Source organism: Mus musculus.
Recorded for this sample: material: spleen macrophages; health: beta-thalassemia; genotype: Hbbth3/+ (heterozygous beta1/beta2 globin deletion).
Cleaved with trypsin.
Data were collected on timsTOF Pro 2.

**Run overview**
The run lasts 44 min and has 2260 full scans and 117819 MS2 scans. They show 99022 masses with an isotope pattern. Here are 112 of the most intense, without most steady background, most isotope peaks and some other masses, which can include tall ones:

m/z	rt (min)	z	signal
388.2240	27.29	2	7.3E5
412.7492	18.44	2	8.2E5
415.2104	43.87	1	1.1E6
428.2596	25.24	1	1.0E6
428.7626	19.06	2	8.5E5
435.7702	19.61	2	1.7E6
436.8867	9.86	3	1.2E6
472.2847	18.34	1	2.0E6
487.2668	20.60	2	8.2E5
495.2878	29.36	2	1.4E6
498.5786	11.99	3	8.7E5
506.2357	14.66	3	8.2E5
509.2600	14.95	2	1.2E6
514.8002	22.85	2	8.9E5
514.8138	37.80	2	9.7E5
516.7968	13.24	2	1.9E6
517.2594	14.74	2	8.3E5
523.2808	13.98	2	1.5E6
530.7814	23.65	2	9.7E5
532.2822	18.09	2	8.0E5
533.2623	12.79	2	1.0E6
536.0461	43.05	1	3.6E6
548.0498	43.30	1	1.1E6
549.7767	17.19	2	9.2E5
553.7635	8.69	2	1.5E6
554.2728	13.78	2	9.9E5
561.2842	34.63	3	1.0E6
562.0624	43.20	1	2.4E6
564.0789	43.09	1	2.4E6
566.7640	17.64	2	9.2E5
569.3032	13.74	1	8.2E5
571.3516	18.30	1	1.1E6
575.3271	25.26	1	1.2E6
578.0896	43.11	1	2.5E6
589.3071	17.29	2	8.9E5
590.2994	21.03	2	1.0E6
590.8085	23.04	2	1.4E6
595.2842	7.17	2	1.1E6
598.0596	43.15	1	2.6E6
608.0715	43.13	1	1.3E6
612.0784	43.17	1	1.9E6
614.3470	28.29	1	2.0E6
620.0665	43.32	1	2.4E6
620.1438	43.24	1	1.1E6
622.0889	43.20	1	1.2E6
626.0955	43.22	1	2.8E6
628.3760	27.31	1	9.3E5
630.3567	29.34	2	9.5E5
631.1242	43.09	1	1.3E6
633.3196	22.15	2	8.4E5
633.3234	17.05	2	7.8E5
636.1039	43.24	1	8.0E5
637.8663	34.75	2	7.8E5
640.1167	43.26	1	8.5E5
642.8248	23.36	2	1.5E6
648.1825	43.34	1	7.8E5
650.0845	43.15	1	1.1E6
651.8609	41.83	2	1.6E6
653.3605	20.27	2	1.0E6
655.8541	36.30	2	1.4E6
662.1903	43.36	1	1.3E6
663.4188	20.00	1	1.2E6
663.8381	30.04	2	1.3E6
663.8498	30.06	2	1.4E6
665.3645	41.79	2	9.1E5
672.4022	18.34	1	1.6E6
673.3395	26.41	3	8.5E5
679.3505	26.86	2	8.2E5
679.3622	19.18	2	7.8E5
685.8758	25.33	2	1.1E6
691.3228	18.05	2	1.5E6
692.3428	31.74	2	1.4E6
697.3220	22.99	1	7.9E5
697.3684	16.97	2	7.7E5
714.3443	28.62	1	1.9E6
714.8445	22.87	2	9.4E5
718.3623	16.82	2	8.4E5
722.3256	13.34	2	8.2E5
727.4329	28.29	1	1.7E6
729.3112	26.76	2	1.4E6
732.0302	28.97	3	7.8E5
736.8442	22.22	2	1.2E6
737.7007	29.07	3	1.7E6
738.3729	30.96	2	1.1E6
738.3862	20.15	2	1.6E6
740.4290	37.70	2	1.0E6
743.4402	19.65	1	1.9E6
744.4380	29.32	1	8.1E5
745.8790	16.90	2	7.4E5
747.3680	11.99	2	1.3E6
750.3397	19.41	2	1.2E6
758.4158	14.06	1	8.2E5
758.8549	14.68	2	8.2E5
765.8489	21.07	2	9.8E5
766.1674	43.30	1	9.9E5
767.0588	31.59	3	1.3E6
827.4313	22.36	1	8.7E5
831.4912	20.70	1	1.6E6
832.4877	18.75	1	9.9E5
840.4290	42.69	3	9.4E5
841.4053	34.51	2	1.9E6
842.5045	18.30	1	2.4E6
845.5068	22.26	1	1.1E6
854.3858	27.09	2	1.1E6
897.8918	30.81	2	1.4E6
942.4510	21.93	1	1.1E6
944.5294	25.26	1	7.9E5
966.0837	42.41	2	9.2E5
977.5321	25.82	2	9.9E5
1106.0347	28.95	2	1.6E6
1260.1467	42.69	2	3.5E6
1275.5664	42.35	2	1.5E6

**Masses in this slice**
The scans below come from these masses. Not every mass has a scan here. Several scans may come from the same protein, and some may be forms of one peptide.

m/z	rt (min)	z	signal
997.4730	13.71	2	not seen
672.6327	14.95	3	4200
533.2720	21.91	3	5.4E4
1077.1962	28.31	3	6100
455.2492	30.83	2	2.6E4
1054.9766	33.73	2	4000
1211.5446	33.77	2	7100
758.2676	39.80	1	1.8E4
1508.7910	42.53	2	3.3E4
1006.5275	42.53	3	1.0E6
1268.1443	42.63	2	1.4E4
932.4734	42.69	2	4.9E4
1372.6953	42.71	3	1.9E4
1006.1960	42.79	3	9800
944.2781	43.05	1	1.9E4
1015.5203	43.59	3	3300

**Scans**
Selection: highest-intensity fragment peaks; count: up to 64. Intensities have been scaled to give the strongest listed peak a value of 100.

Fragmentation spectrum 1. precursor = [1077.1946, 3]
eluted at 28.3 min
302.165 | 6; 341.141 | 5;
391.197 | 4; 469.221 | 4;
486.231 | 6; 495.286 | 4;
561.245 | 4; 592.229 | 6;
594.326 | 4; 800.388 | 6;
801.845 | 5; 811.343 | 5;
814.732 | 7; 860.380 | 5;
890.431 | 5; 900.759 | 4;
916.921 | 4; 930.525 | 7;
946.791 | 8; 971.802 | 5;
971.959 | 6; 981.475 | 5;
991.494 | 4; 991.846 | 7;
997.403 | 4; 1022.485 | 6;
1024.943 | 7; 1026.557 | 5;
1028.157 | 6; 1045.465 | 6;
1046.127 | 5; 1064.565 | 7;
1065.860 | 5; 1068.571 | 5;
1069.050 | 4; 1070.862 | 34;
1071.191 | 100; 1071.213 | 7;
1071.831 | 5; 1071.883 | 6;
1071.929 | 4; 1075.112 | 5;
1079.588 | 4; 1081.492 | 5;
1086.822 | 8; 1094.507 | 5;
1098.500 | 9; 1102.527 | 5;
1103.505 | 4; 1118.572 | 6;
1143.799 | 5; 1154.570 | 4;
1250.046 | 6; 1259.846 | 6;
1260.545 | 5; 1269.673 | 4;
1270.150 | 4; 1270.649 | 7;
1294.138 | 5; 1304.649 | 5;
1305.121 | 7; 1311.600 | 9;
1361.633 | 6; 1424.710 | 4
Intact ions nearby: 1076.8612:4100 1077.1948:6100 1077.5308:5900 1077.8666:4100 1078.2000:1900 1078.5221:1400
Matched peaks: 1026.557 [y9], 930.525 [y16++], 991.494 [y26+++], 486.231 [b4], 1094.507 [b10], 1311.600 [b23++], 341.141 [b3-NH3], 801.845 [b14-NH3++], 971.959 [b17-NH3++], 1070.862 [parent-H2O+++], 1071.191 [parent-NH3+++]
Candidate: QQTQHAVEGDC(+57.02)DIHVLKQDGQFSVLFTK at M+1
Confidence in the match: unlikely
Also possible: QQTQHAVEGDC(+57.02)DIHVLKQ(+0.98)DGQFSVLFTK [unlikely]
Protein: Alpha-2-HS-glycoprotein (AHSG, P12763, Bos taurus), a common contaminant, if the peptide is right

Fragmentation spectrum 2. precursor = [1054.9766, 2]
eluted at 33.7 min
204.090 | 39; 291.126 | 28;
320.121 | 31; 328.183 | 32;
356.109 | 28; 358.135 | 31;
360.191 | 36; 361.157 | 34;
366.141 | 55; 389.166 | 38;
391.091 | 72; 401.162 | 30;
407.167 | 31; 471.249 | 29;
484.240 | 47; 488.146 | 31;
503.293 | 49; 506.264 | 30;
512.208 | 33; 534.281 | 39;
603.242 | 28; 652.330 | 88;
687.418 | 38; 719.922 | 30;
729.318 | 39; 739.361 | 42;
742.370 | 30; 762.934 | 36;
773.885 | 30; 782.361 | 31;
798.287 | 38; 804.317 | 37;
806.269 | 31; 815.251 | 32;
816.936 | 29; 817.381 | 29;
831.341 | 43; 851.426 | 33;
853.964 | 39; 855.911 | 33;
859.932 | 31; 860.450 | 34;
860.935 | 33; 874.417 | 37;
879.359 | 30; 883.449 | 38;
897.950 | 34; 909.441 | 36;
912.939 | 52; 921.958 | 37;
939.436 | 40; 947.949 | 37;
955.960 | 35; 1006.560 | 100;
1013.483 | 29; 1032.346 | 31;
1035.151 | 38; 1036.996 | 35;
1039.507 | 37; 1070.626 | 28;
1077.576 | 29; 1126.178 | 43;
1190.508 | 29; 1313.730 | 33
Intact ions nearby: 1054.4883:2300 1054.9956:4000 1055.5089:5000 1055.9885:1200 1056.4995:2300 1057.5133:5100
Matched peaks: 652.330 [y5], 1006.560 [y9], 1077.576 [y10 +A], 859.932 [y16++], 391.091 [b3 +C(+57.02)DD], 488.146 [b4 +P], 1032.346 [b9], 851.426 [y16-NH3++], 815.251 [b7-H2O]
Candidate: C(+57.02)DDPDTEQAALAAVDYINK
Confidence in the match: likely
Protein: Alpha-2-HS-glycoprotein (AHSG, P12763, Bos taurus), a common contaminant, if the peptide is right

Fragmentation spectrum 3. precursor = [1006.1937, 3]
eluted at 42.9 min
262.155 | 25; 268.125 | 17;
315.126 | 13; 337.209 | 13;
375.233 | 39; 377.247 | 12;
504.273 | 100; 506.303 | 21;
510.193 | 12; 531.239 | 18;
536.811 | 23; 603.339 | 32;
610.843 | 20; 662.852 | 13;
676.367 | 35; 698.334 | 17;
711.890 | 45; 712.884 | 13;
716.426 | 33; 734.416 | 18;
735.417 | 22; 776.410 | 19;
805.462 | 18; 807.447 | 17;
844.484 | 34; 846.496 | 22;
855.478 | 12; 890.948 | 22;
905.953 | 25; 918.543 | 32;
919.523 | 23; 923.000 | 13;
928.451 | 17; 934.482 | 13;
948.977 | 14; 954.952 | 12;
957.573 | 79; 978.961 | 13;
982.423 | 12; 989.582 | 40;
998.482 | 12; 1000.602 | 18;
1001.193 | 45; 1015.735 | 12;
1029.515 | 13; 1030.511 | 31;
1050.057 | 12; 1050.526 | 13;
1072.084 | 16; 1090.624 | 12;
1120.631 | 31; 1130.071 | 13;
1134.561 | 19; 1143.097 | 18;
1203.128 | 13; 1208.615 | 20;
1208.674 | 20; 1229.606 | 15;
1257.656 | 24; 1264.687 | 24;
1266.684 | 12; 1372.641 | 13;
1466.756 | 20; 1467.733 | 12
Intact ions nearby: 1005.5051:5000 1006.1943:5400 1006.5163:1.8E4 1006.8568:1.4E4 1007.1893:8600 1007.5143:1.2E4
Matched peaks: 262.155 [y2 +SR], 375.233 [y3 +I], 504.273 [y4 +E], 603.339 [y5 +V], 716.426 [y6 +L], 844.484 [y7 +Q], 957.573 [y8 +L], 1120.631 [y9 +Y], 1264.687 [y11 +GS], 506.303 [b5], 734.416 [b7 +EV], 805.462 [b8 +A], 918.543 [b9 +L], 989.582 [b10 +A], 1090.624 [b11 +T], 676.367 [b13++ +FN], 711.890 [b14++ +A], 776.410 [b15++ +E], 948.977 [b19++], 1030.511 [b20++ +Y], 536.811 [b11-H2O++], 315.126 [int NAE]
Candidate: VVHAVEVALATFNAESNGSYLQLVEISR
Confidence in the match: confident
Protein: Alpha-2-HS-glycoprotein (AHSG, P12763, Bos taurus), a common contaminant

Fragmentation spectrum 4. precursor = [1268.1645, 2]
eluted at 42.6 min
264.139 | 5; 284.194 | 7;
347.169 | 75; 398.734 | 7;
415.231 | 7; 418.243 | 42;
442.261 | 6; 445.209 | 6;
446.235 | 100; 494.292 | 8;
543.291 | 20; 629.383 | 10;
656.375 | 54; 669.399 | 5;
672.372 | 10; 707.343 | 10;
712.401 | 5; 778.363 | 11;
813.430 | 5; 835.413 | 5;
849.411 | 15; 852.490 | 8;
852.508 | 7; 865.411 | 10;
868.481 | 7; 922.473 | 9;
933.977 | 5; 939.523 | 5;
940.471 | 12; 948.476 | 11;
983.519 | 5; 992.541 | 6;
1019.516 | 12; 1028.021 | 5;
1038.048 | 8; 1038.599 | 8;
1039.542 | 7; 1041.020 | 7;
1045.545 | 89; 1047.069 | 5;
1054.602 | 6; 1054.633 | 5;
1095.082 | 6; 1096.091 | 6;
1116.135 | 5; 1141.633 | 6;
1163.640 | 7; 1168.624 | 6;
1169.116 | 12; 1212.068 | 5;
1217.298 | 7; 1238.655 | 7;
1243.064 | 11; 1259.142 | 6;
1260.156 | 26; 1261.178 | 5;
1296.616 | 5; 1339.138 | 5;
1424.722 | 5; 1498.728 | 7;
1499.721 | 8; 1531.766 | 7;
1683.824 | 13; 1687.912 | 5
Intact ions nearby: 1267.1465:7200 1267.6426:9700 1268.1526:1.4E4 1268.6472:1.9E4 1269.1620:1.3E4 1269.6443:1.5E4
Matched peaks: no assignments
Candidate: no confident match

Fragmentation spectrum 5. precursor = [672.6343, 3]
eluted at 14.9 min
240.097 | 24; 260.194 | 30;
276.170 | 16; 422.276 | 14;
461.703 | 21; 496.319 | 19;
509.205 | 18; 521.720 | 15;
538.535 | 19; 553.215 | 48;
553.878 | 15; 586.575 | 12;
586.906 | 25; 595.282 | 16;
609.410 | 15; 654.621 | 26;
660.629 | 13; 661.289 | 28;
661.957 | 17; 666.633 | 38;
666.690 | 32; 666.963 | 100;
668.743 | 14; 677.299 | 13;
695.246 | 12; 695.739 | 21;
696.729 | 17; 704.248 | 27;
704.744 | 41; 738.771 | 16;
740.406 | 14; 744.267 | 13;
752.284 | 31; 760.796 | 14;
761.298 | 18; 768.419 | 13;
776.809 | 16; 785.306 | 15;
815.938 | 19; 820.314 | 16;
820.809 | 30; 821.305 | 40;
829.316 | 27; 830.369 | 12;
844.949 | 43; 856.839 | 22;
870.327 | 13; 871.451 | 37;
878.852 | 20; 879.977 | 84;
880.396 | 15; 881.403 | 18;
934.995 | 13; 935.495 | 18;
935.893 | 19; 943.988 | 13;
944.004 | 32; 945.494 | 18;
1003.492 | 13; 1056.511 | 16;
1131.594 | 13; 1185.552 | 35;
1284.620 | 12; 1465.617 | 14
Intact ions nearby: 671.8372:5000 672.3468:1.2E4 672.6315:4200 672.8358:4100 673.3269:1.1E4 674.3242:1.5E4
Matched peaks: no assignments
Candidate: unidentified

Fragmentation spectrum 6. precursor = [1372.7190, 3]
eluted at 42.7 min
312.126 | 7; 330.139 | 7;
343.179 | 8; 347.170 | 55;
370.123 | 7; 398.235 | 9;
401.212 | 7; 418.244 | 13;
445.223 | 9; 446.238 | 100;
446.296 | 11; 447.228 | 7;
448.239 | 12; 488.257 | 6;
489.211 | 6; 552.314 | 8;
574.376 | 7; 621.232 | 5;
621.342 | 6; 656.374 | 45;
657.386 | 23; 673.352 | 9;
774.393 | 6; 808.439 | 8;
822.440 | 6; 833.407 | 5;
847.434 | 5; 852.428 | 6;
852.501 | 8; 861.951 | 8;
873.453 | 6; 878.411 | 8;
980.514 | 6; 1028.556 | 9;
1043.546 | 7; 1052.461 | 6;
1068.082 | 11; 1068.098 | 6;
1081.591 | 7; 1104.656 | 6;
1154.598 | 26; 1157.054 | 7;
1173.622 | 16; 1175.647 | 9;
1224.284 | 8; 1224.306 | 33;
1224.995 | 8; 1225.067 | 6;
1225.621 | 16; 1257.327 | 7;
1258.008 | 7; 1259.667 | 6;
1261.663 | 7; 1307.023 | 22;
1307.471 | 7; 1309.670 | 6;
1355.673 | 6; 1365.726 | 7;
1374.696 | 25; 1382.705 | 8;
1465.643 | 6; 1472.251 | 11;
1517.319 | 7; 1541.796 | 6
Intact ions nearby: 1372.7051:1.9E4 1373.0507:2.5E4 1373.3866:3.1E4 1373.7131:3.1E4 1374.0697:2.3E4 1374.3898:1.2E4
Matched peaks: 847.434 [y7], 1173.622 [y10 +PTK], 1257.327 [y35+++], 347.170 [b3 +AQF], 446.238 [b4 +V], 656.374 [b6 +PL], 852.501 [b8 +PV], 1472.251 [b28++], 330.139 [b3-NH3], 418.244 [a4]
Candidate: AQFVPLPVSVSVEFAVAATDC(+57.02)IAKEVVDPTKC(+57.02)NLLAEK
Confidence in the match: possible
Protein: Alpha-2-HS-glycoprotein (AHSG, P12763, Bos taurus), a common contaminant, if the peptide is right

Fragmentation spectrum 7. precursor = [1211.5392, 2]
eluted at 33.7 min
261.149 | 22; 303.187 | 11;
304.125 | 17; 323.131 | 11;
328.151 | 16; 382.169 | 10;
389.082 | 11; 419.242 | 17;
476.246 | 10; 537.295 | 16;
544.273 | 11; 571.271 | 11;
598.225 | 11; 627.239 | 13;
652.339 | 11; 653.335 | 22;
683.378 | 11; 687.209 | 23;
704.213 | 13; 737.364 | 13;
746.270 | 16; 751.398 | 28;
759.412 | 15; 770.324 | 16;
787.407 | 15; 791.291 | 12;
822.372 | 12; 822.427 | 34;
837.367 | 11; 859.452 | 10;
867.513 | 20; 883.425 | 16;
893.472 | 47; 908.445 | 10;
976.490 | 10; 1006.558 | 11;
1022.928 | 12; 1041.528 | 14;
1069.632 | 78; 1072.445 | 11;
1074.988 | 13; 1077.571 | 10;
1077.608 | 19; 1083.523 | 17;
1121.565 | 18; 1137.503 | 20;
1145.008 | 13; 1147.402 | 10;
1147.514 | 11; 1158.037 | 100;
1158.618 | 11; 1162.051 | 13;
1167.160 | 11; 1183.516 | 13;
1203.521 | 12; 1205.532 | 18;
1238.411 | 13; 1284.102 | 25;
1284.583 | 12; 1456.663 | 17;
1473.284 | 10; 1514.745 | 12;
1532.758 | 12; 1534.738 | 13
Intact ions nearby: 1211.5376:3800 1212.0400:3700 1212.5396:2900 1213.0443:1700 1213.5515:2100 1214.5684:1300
Matched peaks: 537.295 [y4], 652.339 [y5 +D], 751.398 [y6 +V], 822.427 [y7 +A], 893.472 [y8 +A], 1006.558 [y9 +L], 1077.608 [y10 +A], 704.213 [b6], 908.445 [y17-H2O++]
Candidate: EP(+15.99)AC(+57.02)DDPDTEQAALAAVDYINK
Confidence in the match: unlikely
Also possible: EPAC(+57.02)DDP(+15.99)DTEQAALAAVDYINK [unlikely]
Protein: Alpha-2-HS-glycoprotein (AHSG, P12763, Bos taurus), a common contaminant, if the peptide is right

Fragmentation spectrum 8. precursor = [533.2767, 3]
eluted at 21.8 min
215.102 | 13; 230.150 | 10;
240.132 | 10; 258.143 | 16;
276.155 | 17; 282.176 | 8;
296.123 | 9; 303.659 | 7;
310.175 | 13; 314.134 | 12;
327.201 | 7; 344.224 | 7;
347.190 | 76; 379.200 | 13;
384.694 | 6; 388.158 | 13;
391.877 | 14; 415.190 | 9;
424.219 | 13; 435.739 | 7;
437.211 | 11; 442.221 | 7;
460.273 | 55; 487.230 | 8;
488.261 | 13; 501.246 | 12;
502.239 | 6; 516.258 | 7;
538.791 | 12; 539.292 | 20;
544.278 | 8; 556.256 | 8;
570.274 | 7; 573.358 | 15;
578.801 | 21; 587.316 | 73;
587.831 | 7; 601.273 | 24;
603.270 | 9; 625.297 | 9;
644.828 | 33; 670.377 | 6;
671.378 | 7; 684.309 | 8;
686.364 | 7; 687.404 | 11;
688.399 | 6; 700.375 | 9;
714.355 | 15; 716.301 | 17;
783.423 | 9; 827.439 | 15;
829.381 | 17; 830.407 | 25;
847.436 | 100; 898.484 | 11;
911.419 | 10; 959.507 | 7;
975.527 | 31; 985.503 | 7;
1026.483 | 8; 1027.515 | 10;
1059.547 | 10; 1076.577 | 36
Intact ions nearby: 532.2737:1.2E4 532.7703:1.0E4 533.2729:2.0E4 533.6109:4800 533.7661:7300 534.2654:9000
Matched peaks: 276.155 [y2 +EK], 347.190 [y3 +A], 460.273 [y4 +L], 573.358 [y5 +L], 687.404 [y6 +N], 847.436 [y7 +C(+57.02)], 424.219 [y7++], 975.527 [y8 +K], 488.261 [y8++], 1076.577 [y9 +T], 538.791 [y9++], 587.316 [y10++ +P], 644.828 [y11++ +D], 310.175 [b3 +(-18.01)-EVV], 911.419 [b8], 258.143 [y2-H2O], 670.377 [y6-NH3], 830.407 [y7-NH3], 1059.547 [y9-NH3], 578.801 [y10-NH3++], 282.176 [a3], 215.102 [int VD], 230.150 [int TK], 296.123 [int DPT-H2O], 314.134 [int DPT], 327.201 [int PTK], 487.230 [int PTKC(+57.02)], 501.246 [int C(+57.02)NLL], 516.258 [int KC(+57.02)NL], 601.273 [int PTKC(+57.02)N], 714.355 [int PTKC(+57.02)NL]
Candidate: (-18.01)-EVVDPTKC(+57.02)NLLAEK
Confidence in the match: likely
Protein: Alpha-2-HS-glycoprotein (AHSG, P12763, Bos taurus), a common contaminant, if the peptide is right

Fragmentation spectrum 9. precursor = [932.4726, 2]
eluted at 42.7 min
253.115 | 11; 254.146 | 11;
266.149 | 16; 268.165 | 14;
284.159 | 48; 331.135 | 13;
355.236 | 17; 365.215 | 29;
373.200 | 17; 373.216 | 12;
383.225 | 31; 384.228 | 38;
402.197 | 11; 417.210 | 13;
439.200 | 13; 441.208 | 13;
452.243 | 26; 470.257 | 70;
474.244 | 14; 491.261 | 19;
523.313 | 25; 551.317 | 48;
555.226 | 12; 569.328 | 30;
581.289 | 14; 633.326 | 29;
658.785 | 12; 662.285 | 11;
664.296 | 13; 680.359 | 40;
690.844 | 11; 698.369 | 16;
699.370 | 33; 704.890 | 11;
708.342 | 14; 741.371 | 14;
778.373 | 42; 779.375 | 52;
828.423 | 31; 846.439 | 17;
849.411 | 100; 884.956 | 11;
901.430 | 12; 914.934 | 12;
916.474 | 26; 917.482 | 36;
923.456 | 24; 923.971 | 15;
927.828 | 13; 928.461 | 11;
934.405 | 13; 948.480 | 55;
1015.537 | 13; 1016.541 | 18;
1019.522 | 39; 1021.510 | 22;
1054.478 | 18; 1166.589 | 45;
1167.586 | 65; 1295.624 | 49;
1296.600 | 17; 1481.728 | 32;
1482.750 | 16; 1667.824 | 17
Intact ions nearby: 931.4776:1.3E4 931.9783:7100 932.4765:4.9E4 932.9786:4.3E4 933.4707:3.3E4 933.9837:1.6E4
Matched peaks: 491.261 [y4], 778.373 [y7 +ATD], 849.411 [y8 +A], 948.480 [y9 +V], 1019.522 [y10 +A], 1166.589 [y11 +F], 1295.624 [y12 +E], 1481.728 [y14 +SV], 741.371 [y14++], 1667.824 [y16 +SV], 284.159 [b3 +PVS], 383.225 [b4 +V], 470.257 [b5 +S], 569.328 [b6 +V], 698.369 [b7 +E], 916.474 [b9 +FA], 1015.537 [b10 +V], 266.149 [b3-H2O], 365.215 [b4-H2O], 452.243 [b5-H2O], 551.317 [b6-H2O], 680.359 [b7-H2O], 923.971 [parent-NH3++], 1167.586 [y11 13C]
Candidate: PVSVSVEFAVAATDC(+57.02)IAK
Confidence in the match: confident
Protein: Alpha-2-HS-glycoprotein (AHSG, P12763, Bos taurus), a common contaminant

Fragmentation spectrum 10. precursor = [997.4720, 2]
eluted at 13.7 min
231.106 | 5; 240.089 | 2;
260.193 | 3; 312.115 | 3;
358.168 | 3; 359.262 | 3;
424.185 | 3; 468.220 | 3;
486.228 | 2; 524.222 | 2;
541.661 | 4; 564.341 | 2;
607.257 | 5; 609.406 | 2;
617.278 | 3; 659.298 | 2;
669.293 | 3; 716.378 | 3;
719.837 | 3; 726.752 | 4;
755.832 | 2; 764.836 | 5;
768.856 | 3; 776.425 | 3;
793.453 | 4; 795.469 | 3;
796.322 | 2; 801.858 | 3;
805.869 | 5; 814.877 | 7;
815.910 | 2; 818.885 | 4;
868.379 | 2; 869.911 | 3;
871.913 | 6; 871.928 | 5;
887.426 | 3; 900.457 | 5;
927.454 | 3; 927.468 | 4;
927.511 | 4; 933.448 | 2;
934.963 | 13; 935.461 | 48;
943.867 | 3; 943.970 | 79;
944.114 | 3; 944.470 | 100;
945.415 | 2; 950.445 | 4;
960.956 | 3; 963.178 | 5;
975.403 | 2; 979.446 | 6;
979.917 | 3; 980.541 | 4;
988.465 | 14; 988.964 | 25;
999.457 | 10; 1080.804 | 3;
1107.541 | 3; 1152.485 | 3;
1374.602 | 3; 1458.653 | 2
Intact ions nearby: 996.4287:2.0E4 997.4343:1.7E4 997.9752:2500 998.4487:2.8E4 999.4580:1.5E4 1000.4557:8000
Matched peaks: no assignments
Candidate: no confident match

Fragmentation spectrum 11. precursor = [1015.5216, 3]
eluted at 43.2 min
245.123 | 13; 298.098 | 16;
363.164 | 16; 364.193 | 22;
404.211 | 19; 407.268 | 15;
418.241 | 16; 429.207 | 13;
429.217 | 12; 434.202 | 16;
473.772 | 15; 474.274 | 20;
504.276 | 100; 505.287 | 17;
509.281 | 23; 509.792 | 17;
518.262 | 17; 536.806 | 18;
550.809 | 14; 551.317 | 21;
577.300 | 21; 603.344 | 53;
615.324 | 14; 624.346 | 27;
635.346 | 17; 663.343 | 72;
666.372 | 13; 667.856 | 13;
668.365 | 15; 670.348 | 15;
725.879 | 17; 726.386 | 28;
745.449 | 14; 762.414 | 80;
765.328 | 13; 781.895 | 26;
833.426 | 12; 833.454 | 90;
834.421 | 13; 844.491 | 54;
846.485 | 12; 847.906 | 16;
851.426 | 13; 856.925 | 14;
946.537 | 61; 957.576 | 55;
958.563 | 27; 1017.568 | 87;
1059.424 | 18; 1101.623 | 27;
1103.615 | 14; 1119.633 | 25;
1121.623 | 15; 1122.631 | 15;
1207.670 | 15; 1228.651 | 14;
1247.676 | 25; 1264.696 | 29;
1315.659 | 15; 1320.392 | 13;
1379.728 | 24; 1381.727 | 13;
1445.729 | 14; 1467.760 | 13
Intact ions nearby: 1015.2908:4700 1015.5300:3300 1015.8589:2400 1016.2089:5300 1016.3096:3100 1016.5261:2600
Compared with scan 3, this peptide measures about 27.98 Da heavier. Recurring here: that scan's y4, y5, y7, y8 and y11. Moved by the same mass, divided by the ion's charge: scan 3's b7 to 762.414, b8 to 833.454, b9 to 946.537, b10 to 1017.568, b14++ to 725.879.
Matched peaks: 504.276 [y4], 603.344 [y5 +V], 844.491 [y7 +QL], 957.576 [y8 +L], 1207.670 [y10 +SY], 1264.696 [y11 +G], 833.426 [y15++], 364.193 [b3 +(+27.99)-VVH], 663.343 [b6 +AVE], 762.414 [b7 +V], 833.454 [b8 +A], 946.537 [b9 +L], 473.772 [b9++], 1017.568 [b10 +A], 509.281 [b10++], 1379.728 [b13 +TFN], 725.879 [b14++ +A], 245.123 [y2-NH3], 1103.615 [y9-NH3], 550.809 [b11-H2O++], 1247.676 [b12-H2O], 624.346 [b12-H2O++], 781.895 [b15-NH3++], 635.346 [a6], 363.164 [int TFN], 434.202 [int ATFN], 726.386 [b14++ 13C]
Candidate: (+27.99)-VVHAVEVALATFNAESNGSYLQLVEISR
Confidence in the match: likely
Protein: Alpha-2-HS-glycoprotein (AHSG, P12763, Bos taurus), a common contaminant, if the peptide is right

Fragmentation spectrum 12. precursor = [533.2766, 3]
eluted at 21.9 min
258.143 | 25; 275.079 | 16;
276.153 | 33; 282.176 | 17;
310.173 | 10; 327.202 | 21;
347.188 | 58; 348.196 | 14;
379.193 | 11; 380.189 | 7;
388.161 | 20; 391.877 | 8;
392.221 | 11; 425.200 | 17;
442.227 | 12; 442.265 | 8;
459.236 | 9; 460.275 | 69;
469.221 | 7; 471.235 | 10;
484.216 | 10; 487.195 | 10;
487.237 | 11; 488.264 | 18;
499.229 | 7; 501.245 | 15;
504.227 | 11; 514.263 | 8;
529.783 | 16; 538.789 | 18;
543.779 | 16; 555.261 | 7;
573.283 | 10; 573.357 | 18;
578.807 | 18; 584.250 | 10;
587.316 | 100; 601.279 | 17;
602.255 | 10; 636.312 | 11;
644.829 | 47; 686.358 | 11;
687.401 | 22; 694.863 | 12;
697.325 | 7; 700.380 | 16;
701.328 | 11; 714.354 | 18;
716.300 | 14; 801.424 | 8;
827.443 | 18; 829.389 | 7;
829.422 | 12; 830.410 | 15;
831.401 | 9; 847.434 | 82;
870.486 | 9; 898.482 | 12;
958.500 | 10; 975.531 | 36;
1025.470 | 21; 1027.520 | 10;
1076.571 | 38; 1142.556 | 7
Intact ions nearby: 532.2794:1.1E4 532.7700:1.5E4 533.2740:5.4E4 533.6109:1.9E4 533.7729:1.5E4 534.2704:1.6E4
Matched peaks: 276.153 [y2 +EK], 347.188 [y3 +A], 460.275 [y4 +L], 573.357 [y5 +L], 687.401 [y6 +N], 847.434 [y7 +C(+57.02)], 975.531 [y8 +K], 488.264 [y8++], 1076.571 [y9 +T], 538.789 [y9++], 587.316 [y10++ +P], 644.829 [y11++ +D], 310.173 [b3 +(-18.01)-EVV], 425.200 [b4 +D], 1025.470 [b9], 258.143 [y2-H2O], 442.265 [y4-H2O], 829.422 [y7-H2O], 830.410 [y7-NH3], 958.500 [y8-NH3], 529.783 [y9-H2O++], 578.807 [y10-NH3++], 636.312 [y11-NH3++], 504.227 [b9-H2O++], 282.176 [a3], 275.079 [int C(+57.02)N], 327.202 [int PTK], 388.161 [int C(+57.02)NL], 442.227 [int DPTK], 501.245 [int C(+57.02)NLL], 714.354 [int PTKC(+57.02)NL]
Candidate: (-18.01)-EVVDPTKC(+57.02)NLLAEK
Confidence in the match: likely
Protein: Alpha-2-HS-glycoprotein (AHSG, P12763, Bos taurus), a common contaminant, if the peptide is right

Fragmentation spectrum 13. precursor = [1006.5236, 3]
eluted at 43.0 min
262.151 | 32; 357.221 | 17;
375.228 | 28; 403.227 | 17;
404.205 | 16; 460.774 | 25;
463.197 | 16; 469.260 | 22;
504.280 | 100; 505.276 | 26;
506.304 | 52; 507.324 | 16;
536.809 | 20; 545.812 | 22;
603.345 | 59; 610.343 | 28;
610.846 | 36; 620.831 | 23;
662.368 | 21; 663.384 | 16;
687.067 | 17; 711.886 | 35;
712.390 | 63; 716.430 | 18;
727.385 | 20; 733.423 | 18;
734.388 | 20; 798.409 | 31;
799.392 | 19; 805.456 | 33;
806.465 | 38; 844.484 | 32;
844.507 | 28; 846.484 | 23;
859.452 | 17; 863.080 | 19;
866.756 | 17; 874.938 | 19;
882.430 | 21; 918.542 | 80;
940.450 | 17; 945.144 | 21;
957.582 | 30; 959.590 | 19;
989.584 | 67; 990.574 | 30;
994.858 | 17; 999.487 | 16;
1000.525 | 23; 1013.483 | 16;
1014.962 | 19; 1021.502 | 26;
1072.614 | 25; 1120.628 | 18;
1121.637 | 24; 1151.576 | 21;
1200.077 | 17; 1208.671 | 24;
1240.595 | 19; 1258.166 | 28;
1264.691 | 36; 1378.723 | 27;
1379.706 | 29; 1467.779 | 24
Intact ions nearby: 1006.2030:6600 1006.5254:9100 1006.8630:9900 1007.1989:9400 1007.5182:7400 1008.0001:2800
Against scan 3, the neutral mass is about 0.99 Da heavier. Shared peaks include that scan's y2, y4, y5, y6, y7, y8, y9 and y11.
Matched peaks: 262.151 [y2 +SR], 504.280 [y4 +EI], 603.345 [y5 +V], 716.430 [y6 +L], 844.484 [y7 +Q], 957.582 [y8 +L], 1120.628 [y9 +Y], 1264.691 [y11 +GS], 1379.706 [y12 +N(+0.98)], 798.409 [y14++ +ES], 506.304 [b5], 805.456 [b8 +EVA], 403.227 [b8++], 918.542 [b9 +L], 989.584 [b10 +A], 545.812 [b11++ +T], 711.886 [b14++ +FNA], 1151.576 [b22++], 1378.723 [b26++], 357.221 [y3-H2O], 882.430 [y16-NH3++], 1072.614 [b11-H2O], 536.809 [b11-H2O++], 610.343 [b12-H2O++], 940.450 [b19-H2O++], 1000.525 [parent-H2O+++], 610.846 [b12-H2O++ 13C], 1121.637 [y9 13C]
Candidate: VVHAVEVALATFNAESN(+0.98)GSYLQLVEISR
Confidence in the match: likely
Also possible: VVHAVEVALATFNAESNGSYLQLVEISR at M+1 [unlikely]; VVHAVEVALATFN(+0.98)AESNGSYLQLVEISR [unlikely]
Protein: Alpha-2-HS-glycoprotein (AHSG, P12763, Bos taurus), a common contaminant

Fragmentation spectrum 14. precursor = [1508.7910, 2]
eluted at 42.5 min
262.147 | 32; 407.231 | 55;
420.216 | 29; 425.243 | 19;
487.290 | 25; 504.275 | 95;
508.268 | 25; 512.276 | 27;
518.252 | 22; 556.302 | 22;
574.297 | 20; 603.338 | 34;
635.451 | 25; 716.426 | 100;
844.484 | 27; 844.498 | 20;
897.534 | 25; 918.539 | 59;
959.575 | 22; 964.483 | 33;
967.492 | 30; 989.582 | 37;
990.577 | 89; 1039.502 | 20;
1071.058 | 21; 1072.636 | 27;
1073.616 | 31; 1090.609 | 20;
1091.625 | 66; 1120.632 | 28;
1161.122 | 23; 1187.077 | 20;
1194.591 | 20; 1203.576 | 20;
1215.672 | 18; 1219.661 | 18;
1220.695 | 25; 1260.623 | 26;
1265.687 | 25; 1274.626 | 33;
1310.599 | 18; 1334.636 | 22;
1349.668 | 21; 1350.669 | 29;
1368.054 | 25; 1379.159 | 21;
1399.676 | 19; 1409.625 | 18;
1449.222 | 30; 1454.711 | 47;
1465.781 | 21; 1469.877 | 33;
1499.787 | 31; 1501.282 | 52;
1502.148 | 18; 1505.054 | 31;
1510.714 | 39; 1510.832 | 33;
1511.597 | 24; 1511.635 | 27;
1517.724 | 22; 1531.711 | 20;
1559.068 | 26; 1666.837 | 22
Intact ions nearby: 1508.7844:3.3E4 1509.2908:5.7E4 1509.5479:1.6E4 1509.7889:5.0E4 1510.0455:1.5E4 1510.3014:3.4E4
The same neutral mass as scan 3, in a different charge state and at about the same time. Recurring here: that scan's b10, b11, y2, y4, y5, y6, y7 and y9.
Matched peaks: 262.147 [y2 +SR], 504.275 [y4 +EI], 603.338 [y5 +V], 716.426 [y6 +L], 844.484 [y7 +Q], 1120.632 [y9 +YL], 1465.781 [y13], 918.539 [b9], 989.582 [b10 +A], 1090.609 [b11 +T], 1072.636 [b11-H2O], 1219.661 [b12-H2O], 1499.787 [parent-H2O++]
Candidate: VVHAVEVALATFNAESNGSYLQLVEISR
Confidence in the match: probable
Protein: Alpha-2-HS-glycoprotein (AHSG, P12763, Bos taurus), a common contaminant

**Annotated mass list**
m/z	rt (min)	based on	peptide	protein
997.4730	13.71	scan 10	unknown	-
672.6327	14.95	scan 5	unknown	-
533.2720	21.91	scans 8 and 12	(-18.01)-EVVDPTKC(+57.02)NLLAEK (uncertain)	AHSG of Bos taurus, a contaminant, if the peptide is right
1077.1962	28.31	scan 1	QQTQHAVEGDC(+57.02)DIHVLKQDGQFSVLFTK at M+1 (only a guess)	AHSG of Bos taurus, a contaminant, if the peptide is right
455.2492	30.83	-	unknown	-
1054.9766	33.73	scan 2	C(+57.02)DDPDTEQAALAAVDYINK (uncertain)	AHSG of Bos taurus, a contaminant, if the peptide is right
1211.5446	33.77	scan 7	EP(+15.99)AC(+57.02)DDPDTEQAALAAVDYINK (only a guess)	AHSG of Bos taurus, a contaminant, if the peptide is right
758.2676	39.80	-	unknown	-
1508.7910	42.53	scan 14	VVHAVEVALATFNAESNGSYLQLVEISR	AHSG of Bos taurus, a contaminant
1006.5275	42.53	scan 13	VVHAVEVALATFNAESN(+0.98)GSYLQLVEISR (modification uncertain)	AHSG of Bos taurus, a contaminant
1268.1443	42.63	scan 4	unknown	-
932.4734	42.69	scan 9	PVSVSVEFAVAATDC(+57.02)IAK	AHSG of Bos taurus, a contaminant
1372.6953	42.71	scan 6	AQFVPLPVSVSVEFAVAATDC(+57.02)IAKEVVDPTKC(+57.02)NLLAEK (uncertain)	AHSG of Bos taurus, a contaminant, if the peptide is right
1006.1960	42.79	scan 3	VVHAVEVALATFNAESNGSYLQLVEISR	AHSG of Bos taurus, a contaminant
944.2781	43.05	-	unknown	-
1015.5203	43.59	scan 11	(+27.99)-VVHAVEVALATFNAESNGSYLQLVEISR (uncertain)	AHSG of Bos taurus, a contaminant, if the peptide is right

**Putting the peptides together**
- Scans 3, 9, 13 and 14: 2 peptides of Alpha-2-HS-glycoprotein (AHSG, P12763, Bos taurus), a common contaminant. These scans cover residues 160-187 and 194-211 of its 359 residues. Scans 1, 2, 6, 7, 8, 11 and 12 may belong here too.